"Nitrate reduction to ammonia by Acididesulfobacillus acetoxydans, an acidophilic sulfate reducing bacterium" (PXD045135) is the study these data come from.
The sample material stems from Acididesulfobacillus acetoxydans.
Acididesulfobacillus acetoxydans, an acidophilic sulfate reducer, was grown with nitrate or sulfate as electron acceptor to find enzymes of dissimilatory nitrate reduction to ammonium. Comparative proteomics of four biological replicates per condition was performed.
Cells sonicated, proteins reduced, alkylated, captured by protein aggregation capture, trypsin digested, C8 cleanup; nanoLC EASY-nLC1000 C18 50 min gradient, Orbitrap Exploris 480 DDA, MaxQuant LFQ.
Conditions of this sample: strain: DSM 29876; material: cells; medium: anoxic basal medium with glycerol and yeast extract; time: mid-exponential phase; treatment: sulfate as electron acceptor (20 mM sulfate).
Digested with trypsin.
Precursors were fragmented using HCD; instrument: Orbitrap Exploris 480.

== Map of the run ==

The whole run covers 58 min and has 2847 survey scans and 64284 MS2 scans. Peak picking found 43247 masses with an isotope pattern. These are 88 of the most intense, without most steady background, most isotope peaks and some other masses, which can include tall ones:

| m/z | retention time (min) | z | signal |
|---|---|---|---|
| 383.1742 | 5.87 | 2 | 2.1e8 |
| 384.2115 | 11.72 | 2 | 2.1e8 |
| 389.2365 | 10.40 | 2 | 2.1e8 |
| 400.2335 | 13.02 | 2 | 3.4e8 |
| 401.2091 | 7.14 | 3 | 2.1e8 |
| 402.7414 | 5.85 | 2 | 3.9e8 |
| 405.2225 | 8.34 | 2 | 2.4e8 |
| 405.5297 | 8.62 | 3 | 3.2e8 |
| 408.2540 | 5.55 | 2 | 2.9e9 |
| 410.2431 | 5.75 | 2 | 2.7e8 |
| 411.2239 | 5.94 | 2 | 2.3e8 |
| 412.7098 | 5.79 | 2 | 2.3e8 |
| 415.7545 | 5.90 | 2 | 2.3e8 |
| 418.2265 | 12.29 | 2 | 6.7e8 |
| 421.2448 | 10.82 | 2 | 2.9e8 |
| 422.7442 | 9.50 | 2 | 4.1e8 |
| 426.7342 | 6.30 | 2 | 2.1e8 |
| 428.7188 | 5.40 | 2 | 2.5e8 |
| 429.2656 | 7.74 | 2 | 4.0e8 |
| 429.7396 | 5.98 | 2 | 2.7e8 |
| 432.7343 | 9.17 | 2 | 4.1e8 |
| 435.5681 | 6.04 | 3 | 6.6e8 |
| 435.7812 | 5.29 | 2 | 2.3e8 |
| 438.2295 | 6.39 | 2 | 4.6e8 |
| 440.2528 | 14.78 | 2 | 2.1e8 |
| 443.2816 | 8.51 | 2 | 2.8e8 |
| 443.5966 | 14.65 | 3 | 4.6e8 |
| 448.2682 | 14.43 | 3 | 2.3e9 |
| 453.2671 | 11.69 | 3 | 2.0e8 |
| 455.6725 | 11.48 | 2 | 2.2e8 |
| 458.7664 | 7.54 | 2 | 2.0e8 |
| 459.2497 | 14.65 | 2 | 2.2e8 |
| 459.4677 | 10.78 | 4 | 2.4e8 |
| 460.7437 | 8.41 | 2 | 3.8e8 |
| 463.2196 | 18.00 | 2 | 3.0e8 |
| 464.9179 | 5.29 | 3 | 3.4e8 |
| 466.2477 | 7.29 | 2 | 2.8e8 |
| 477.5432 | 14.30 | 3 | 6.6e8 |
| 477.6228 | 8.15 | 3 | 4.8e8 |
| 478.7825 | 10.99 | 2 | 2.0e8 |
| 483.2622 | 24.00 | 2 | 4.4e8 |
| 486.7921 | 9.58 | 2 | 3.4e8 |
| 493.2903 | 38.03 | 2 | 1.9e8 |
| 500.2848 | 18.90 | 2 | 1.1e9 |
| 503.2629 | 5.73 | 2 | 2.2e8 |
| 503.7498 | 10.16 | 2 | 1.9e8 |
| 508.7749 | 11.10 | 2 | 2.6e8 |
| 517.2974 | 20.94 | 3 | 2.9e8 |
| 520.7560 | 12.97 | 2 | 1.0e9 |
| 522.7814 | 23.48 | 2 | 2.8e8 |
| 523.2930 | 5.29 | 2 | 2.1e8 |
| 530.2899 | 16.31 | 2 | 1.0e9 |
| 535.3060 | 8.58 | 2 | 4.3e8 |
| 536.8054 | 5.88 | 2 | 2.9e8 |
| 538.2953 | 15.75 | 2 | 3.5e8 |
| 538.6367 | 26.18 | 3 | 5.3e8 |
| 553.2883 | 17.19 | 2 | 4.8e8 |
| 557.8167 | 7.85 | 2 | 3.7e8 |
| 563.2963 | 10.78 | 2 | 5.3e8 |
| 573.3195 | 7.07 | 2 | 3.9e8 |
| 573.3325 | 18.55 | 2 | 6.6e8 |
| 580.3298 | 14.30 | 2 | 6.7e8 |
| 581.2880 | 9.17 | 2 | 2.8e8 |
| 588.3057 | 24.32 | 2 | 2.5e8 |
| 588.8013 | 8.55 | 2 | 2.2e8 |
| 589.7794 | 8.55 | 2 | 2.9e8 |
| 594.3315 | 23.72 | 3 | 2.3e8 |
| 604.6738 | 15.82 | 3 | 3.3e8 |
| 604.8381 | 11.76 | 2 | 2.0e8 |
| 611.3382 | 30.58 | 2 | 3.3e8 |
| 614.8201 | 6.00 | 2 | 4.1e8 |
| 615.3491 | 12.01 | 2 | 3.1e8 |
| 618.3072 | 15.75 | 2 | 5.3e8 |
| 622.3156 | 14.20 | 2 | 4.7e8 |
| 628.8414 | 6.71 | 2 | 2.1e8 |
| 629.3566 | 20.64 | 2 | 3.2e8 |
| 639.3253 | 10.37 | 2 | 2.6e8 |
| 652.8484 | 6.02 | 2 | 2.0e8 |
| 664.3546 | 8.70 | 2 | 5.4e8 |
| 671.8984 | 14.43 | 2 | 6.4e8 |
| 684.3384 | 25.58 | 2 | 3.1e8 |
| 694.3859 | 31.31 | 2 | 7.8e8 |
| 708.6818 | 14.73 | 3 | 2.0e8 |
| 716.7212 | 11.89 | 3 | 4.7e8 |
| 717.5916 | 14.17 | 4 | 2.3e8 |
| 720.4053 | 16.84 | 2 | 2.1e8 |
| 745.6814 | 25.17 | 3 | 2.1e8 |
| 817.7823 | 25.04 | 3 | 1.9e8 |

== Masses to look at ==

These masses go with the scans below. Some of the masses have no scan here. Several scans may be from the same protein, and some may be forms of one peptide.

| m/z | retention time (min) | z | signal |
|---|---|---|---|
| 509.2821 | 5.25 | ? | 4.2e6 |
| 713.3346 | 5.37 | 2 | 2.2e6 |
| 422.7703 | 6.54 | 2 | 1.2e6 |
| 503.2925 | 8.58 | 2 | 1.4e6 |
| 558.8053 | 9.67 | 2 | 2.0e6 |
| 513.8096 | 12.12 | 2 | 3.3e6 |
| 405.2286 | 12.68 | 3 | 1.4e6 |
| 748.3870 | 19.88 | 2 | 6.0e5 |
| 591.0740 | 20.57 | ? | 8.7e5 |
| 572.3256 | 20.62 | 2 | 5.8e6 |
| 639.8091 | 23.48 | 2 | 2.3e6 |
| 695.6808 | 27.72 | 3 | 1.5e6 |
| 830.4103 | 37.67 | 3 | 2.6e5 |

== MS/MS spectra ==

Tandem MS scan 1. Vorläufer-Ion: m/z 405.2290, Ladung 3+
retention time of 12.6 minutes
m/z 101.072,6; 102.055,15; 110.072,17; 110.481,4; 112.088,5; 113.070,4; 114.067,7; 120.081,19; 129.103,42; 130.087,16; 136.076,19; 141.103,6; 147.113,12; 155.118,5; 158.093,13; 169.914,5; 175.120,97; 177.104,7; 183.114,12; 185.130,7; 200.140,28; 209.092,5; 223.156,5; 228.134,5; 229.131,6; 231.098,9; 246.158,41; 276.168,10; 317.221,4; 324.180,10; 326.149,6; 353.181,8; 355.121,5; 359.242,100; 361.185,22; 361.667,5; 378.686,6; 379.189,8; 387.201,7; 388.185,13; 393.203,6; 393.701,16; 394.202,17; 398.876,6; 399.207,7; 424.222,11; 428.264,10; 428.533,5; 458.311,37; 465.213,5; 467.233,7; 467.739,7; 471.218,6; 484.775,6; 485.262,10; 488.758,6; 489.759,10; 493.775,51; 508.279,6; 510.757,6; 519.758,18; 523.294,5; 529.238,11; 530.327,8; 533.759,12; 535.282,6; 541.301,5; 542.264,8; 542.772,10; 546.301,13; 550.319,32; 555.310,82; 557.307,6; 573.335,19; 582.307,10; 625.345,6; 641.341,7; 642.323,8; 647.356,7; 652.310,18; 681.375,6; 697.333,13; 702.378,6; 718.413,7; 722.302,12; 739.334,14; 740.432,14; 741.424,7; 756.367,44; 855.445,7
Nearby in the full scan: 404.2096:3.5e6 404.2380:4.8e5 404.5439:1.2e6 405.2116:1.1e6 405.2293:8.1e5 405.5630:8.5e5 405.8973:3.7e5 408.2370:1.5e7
Interpreted peaks: 175.120 y1 +R | 246.158 y2 +A | 359.242 y3 +L | 458.311 y4 +V | 573.335 y5 +D | 702.378 y6 +E | 493.775 y8²⁺ +RQ | 550.319 y9²⁺ +L | 228.134 b2 +NL | 641.341 b5 +RQE | 756.367 b6 +D | 378.686 b6²⁺ | 158.093 y1-NH3 | 229.131 y2-NH3 | 484.775 y8-H2O²⁺ | 485.262 y8-NH3²⁺ | 739.334 b6-NH3 | 200.140 a2 | 185.130 internal LA | 529.238 internal RQED | 101.072 Q immonium | 102.055 E immonium | 112.088 R-NH3 immonium
Best candidate: NLRQEDVLAR - confident

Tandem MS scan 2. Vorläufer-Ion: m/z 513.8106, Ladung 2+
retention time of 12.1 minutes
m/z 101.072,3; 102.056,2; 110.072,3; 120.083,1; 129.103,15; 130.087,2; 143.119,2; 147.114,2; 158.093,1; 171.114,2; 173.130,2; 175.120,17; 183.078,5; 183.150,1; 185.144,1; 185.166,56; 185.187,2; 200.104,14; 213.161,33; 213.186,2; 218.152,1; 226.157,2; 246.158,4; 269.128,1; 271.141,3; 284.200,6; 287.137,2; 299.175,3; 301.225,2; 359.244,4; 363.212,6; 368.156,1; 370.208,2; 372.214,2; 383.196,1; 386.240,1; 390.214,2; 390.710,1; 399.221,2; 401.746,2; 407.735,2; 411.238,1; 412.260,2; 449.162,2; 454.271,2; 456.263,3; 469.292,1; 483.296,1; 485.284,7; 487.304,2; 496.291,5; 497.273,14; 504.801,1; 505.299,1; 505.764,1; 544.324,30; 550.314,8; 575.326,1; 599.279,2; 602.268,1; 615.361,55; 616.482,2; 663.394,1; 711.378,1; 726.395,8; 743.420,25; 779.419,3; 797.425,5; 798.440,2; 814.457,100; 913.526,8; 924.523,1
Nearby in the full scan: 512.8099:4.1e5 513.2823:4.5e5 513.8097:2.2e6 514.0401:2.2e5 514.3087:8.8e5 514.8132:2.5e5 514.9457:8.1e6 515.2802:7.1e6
Interpreted peaks: 175.120 y1 +R | 246.158 y2 +A | 359.244 y3 +L | 487.304 y4 +Q | 544.324 y5 +G | 615.361 y6 +A | 743.420 y7 +Q | 372.214 y7²⁺ | 814.457 y8 +A | 407.735 y8²⁺ | 913.526 y9 +V | 213.161 b2 +LV | 284.200 b3 +A | 412.260 b4 +Q | 483.296 b5 +A | 158.093 y1-NH3 | 469.292 y4-H2O | 726.395 y7-NH3 | 797.425 y8-NH3 | 399.221 y8-NH3²⁺ | 185.166 a2 | 504.801 precursor-H2O²⁺ | 505.299 precursor-NH3²⁺ | 143.119 internal VA-CO | 171.114 internal VA | 200.104 internal AQ | 271.141 internal AQA | 299.175 internal VAQ | 370.208 internal VAQA | 101.072 Q immonium
Best candidate: LVAQAGQLAR - confident

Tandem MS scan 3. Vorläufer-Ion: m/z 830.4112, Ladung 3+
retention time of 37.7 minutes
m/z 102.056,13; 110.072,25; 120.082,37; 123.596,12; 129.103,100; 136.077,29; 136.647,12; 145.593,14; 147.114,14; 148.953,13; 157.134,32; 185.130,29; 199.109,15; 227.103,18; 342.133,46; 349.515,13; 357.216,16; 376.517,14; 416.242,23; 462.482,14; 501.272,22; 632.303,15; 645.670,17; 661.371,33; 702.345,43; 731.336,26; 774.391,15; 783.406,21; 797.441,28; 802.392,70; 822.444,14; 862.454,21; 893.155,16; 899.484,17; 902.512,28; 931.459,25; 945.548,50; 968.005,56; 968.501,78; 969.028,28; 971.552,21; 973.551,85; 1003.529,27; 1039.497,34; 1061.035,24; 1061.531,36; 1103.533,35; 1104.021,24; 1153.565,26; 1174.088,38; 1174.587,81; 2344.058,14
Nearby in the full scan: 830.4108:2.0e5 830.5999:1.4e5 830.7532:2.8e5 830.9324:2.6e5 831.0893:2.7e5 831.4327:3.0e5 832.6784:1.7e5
Interpreted peaks: -
Best candidate: no confident match

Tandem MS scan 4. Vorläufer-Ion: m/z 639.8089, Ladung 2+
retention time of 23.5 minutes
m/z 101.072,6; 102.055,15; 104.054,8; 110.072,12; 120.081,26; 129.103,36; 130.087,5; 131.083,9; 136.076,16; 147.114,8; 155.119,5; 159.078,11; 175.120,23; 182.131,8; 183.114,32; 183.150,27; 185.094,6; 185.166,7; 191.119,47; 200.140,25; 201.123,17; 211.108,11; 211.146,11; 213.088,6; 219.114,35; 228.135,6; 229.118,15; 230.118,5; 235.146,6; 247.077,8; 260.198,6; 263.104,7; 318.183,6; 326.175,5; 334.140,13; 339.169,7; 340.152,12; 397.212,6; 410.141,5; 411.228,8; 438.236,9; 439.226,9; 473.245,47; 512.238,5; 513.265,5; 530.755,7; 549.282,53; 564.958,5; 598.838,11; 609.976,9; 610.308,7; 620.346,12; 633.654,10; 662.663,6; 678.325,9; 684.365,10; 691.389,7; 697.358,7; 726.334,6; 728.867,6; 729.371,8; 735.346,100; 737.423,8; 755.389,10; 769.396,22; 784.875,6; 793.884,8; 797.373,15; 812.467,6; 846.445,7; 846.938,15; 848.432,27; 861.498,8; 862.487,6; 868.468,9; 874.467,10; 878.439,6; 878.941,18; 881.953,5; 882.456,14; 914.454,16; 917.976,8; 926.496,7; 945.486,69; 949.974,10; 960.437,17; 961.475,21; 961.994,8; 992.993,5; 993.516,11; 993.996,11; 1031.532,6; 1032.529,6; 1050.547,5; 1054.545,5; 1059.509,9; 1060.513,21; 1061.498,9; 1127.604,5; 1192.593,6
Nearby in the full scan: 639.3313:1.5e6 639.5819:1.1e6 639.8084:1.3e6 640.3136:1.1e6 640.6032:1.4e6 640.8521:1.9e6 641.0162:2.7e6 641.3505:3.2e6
Interpreted peaks: 175.120 y1 +R | 549.282 y4 +PNY | 678.325 y5 +E | 735.346 y6 +G | 848.432 y7 +I | 945.486 y8 +P | 473.245 y8²⁺ | 1060.513 y9 +D | 530.755 y9²⁺ | 219.114 b2 +AF | 334.140 b3 +D | 191.119 a2 | 326.175 internal DPI | 397.212 internal PIGE | 102.055 E immonium | 120.081 F immonium | 136.076 Y immonium
Best candidate: AFDPIGEPNYR - fairly confident
Likely co-fragmented peptide: AFVYAYEESAK (2+), giving 147.114 y1 | 318.183 b3 | 726.334 y6 | 797.373 y7 | 960.437 y8 | 1059.509 y9

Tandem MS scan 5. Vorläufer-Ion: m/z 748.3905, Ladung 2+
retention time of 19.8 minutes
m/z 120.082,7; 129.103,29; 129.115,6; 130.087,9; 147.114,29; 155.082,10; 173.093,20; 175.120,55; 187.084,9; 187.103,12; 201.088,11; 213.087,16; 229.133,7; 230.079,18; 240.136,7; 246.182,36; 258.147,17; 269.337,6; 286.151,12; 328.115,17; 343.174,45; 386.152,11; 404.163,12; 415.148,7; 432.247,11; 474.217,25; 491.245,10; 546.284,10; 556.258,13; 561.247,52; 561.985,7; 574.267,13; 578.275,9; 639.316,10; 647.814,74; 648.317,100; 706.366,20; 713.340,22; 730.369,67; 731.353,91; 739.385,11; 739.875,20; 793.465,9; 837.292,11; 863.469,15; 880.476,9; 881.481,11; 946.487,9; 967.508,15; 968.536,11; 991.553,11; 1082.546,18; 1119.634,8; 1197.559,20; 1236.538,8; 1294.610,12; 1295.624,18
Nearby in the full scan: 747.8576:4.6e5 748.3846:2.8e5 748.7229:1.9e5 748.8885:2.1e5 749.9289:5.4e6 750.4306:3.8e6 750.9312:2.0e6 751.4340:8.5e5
Interpreted peaks: 147.114 y1 +K | 246.182 y2 +V | 432.247 y4 +GE | 863.469 y8 | 991.553 y9 +K | 1119.634 y10 +Q | 230.079 b2 +ND | 129.103 y1-H2O | 130.087 y1-NH3 | 739.385 precursor-H2O²⁺ | 739.875 precursor-NH3²⁺ | 120.082 F immonium
Best candidate: NDFQKNFAVGEVK - fairly confident

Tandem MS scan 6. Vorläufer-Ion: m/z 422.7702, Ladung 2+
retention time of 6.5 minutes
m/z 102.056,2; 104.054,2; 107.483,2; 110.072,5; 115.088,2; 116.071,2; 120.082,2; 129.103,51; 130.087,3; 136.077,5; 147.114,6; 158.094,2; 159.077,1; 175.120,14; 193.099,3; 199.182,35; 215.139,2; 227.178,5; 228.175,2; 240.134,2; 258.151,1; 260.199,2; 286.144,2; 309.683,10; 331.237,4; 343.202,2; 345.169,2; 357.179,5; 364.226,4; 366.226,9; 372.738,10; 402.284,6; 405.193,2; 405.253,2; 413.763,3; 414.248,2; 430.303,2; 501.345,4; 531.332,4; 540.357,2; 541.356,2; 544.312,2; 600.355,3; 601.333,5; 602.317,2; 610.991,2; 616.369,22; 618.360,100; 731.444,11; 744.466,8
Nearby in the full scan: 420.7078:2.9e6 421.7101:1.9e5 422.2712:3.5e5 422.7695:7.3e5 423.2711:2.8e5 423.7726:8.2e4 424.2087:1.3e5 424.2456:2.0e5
Interpreted peaks: 175.120 y1 +R | 402.284 y3 +KV | 531.332 y4 +E | 618.360 y5 +S | 309.683 y5²⁺ | 731.444 y6 +I | 366.226 y6²⁺ | 227.178 b2 +LI | 158.094 y1-NH3 | 600.355 y5-H2O | 601.333 y5-NH3 | 199.182 a2 | 413.763 precursor-H2O²⁺ | 102.056 E immonium
Best candidate: LISEKVR - fairly confident

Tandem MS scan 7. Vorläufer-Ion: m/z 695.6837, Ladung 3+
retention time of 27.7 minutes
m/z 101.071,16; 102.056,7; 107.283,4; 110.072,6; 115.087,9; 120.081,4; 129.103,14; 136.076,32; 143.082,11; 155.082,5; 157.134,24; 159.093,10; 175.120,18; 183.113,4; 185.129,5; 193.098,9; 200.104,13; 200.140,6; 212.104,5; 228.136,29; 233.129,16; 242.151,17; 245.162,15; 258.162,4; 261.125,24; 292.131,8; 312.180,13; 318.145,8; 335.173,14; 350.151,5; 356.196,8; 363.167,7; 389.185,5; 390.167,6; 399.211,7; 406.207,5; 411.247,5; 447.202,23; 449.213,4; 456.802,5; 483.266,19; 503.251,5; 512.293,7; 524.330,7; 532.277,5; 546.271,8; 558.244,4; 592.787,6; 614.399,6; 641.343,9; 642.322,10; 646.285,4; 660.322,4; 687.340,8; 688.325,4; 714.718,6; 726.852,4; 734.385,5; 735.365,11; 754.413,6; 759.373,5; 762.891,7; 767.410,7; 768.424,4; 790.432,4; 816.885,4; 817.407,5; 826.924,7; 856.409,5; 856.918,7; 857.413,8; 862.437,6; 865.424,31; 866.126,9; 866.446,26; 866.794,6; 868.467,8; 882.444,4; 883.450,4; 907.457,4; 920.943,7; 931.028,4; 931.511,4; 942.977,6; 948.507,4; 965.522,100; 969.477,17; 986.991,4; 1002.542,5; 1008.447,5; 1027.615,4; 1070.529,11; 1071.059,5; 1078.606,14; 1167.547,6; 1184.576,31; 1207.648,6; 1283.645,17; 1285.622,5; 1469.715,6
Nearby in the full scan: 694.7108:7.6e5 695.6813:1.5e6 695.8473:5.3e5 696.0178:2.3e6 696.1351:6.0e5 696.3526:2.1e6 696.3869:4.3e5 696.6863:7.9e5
Interpreted peaks: 175.120 y1 +R | 312.180 y2 +H | 411.247 y3 +V | 524.330 y4 +L | 767.410 y6 +NE | 882.444 y7 +D | 969.477 y8 +S | 1070.529 y9 +T | 1184.576 y10 +N | 592.787 y10²⁺ | 1283.645 y11 +V | 642.322 y11²⁺ | 1469.715 y12 +W | 735.365 y12²⁺ | 816.885 y13²⁺ +Y | 865.424 y14²⁺ +P | 228.136 b3 +GGL | 356.196 b4 +Q | 1167.547 y10-NH3 | 726.852 y12-NH3²⁺ | 856.409 y14-H2O²⁺ | 856.918 y14-NH3²⁺ | 920.943 y15-NH3²⁺ | 883.450 b8-H2O | 200.140 a3 | 389.185 internal QPY | 447.202 internal PYW | 546.271 internal PYWV | 101.071 Q immonium | 102.056 E immonium | 110.072 H immonium | 136.076 Y immonium | 159.093 W immonium | 857.413 y14-NH3²⁺ 13C
Best candidate: GGLQPYWVNTSDNELVHR - confident

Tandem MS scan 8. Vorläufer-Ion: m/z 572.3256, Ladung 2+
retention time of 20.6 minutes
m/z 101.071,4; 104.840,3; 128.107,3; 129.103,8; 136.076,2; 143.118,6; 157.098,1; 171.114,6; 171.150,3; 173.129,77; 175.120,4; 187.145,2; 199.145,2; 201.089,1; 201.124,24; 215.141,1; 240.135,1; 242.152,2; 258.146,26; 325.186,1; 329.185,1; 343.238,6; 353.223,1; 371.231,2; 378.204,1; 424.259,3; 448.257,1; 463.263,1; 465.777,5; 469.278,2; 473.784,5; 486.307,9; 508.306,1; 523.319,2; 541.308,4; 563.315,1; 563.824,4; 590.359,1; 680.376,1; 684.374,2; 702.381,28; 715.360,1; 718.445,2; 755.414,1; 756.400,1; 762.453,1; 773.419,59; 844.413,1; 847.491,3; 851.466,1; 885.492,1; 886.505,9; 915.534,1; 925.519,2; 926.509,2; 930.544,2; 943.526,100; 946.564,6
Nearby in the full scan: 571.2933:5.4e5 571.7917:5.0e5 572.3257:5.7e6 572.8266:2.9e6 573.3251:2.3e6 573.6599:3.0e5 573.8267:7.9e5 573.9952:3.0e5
Interpreted peaks: 175.120 y1 +R | 486.307 y4 +PLT | 702.381 y6 +ES | 773.419 y7 +A | 886.505 y8 +L | 943.526 y9 +G | 201.124 b2 +TV | 258.146 b3 +G | 371.231 b4 +L | 469.278 y4-NH3 | 684.374 y6-H2O | 755.414 y7-H2O | 756.400 y7-NH3 | 378.204 y7-H2O²⁺ | 925.519 y9-H2O | 463.263 y9-H2O²⁺ | 240.135 b3-H2O | 353.223 b4-H2O | 424.259 b5-H2O | 173.129 a2 | 343.238 a4 | 563.315 precursor-H2O²⁺ | 129.103 internal VG-CO | 143.118 internal GL-CO | 157.098 internal VG | 171.114 internal GL | 187.145 internal LT-CO | 201.089 internal AE | 215.141 internal LT | 242.152 internal GLA
Best candidate: TVGLAESPLTR - confident

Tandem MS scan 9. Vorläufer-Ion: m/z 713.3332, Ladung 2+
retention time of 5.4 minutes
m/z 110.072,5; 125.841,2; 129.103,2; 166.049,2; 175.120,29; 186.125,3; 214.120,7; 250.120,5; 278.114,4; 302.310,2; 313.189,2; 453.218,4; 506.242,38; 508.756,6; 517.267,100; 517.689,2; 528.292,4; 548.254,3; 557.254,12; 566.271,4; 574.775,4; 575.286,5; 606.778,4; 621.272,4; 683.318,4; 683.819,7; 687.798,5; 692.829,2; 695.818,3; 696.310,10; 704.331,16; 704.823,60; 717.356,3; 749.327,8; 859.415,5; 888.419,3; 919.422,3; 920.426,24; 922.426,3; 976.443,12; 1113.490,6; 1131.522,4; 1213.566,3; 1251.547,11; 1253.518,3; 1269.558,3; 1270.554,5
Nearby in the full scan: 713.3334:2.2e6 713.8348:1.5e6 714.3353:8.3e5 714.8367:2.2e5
Interpreted peaks: 175.120 y1 +R | 506.242 y4 +MAE | 621.272 y5 +D | 749.327 y6 +Q | 453.218 y7²⁺ +R | 517.267 y8²⁺ +K | 574.775 y9²⁺ +D | 278.114 b2 +NY | 920.426 b7 | 1251.547 b10 +MAE | 508.756 y8-NH3²⁺ | 1131.522 y9-NH3 | 566.271 y9-NH3²⁺ | 250.120 a2 | 704.331 precursor-H2O²⁺ | 704.823 precursor-NH3²⁺ | 528.292 internal DKRQ
Best candidate: NYDKRQDMAER - confident
Likely co-fragmented peptide: NVVHGSDSPASAER (2+), giving 214.120 b2 | 313.189 b3 | 717.356 y7 | 976.443 y10 | 1113.490 y11

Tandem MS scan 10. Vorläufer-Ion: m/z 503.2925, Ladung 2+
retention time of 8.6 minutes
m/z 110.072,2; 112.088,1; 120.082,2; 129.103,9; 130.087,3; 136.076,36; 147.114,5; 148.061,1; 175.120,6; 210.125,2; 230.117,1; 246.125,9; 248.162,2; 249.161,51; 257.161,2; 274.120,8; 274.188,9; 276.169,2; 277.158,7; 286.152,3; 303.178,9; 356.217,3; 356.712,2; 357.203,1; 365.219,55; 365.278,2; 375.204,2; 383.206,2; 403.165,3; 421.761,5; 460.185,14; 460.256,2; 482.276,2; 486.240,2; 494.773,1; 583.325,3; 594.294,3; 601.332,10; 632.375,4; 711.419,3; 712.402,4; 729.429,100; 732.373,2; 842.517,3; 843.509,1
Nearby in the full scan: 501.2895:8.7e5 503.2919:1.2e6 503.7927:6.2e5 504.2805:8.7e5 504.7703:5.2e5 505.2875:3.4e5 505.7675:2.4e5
Interpreted peaks: 147.114 y1 +K | 248.162 y2 +T | 632.375 y5 +ERV | 729.429 y6 +P | 365.219 y6²⁺ | 842.517 y7 +L | 421.761 y7²⁺ | 277.158 b2 +YL | 129.103 y1-H2O | 130.087 y1-NH3 | 711.419 y6-H2O | 712.402 y6-NH3 | 356.217 y6-H2O²⁺ | 249.161 a2 | 286.152 internal ER | 383.206 internal PER | 482.276 internal PERV | 583.325 internal PERVT | 112.088 R-NH3 immonium | 136.076 Y immonium
Best candidate: YLPERVTK - confident

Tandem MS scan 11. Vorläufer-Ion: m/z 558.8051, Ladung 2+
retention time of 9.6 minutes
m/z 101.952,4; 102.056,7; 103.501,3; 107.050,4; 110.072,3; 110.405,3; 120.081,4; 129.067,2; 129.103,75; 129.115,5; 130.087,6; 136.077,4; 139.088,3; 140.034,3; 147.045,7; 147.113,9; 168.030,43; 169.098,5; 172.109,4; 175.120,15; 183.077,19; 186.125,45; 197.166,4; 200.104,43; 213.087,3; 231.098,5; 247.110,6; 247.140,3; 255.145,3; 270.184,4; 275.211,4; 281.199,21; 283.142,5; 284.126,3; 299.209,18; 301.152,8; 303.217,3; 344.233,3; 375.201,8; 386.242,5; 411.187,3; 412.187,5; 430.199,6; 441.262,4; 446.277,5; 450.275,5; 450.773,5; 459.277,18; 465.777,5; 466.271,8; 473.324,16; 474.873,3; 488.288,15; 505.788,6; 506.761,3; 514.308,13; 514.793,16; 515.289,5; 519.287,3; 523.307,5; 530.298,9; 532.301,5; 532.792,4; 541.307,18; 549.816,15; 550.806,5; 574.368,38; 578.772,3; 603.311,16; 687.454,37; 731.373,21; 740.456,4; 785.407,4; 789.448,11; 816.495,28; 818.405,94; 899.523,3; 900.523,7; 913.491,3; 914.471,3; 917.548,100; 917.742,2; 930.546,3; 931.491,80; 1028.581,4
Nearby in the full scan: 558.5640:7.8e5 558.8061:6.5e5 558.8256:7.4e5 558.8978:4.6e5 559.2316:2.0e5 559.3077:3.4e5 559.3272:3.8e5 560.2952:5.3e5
Interpreted peaks: 175.120 y1 +R | 375.201 y3 +AE | 488.288 y4 +I | 603.311 y5 +D | 731.373 y6 +Q | 818.405 y7 +S | 931.491 y8 +L | 530.298 y9²⁺ +K | 186.125 b2 +GK | 299.209 b3 +L | 386.242 b4 +S | 914.471 y8-NH3 | 169.098 b2-NH3 | 281.199 b3-H2O | 102.056 E immonium | 129.115 R immonium
Best candidate: GKLSQDIAER - confident
Likely co-fragmented peptide: AQTELTGLRK (2+), giving 147.113 y1 | 200.104 b2 | 301.152 b3 | 303.217 y2 | 430.199 b4 | 473.324 y4 | 574.368 y5 | 687.454 y6 | 816.495 y7 | 917.548 y8

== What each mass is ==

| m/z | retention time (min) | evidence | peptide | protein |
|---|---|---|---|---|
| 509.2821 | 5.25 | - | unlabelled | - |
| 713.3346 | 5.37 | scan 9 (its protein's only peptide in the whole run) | NYDKRQDMAER | smpB (rests on one peptide) |
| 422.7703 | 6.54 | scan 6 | LISEKVR | Diguanylate cyclase (GGDEF) domain protein (A0A8S0Y2P7) |
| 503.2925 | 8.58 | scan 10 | YLPERVTK | 3-hydroxybutyryl-CoA dehydrogenase (A0A8S0WY01) |
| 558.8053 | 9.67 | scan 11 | GKLSQDIAER | 3-hydroxybutyryl-CoA dehydrogenase (A0A8S0WY01) |
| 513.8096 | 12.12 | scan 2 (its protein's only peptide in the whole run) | LVAQAGQLAR | tRNA 2-selenouridine synthase (A0A8S0XCI9) (rests on one peptide) |
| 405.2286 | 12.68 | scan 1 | NLRQEDVLAR | Diguanylate cyclase (GGDEF) domain protein (A0A8S0Y2P7) |
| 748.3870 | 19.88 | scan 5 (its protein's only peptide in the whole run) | NDFQKNFAVGEVK | Uncharacterized protein (A0A8S0W948) (rests on one peptide) |
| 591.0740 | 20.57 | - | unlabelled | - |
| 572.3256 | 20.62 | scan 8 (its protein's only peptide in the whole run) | TVGLAESPLTR | 5-formyltetrahydrofolate cyclo-ligase-like domain protein (A0A8S0W2U0) (rests on one peptide) |
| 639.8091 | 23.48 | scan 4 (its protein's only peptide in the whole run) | AFDPIGEPNYR | UDP-glucose 6-dehydrogenase (A0A8S0WR88) (rests on one peptide) |
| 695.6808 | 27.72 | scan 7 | GGLQPYWVNTSDNELVHR | AAA-ATPase-like protein (A0A8S0XBG6) |
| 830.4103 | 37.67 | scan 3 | unlabelled | - |

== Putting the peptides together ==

- Scans 1 and 6: 2 peptides of Diguanylate cyclase (GGDEF) domain protein (DEACI_1393, A0A8S0Y2P7). These scans cover residues 260-269 and 289-295 of its 354 residues.
- Scans 10 and 11: 2 peptides of 3-hydroxybutyryl-CoA dehydrogenase (DEACI_1874, A0A8S0WY01). These scans cover residues 52-69 of its 288 residues.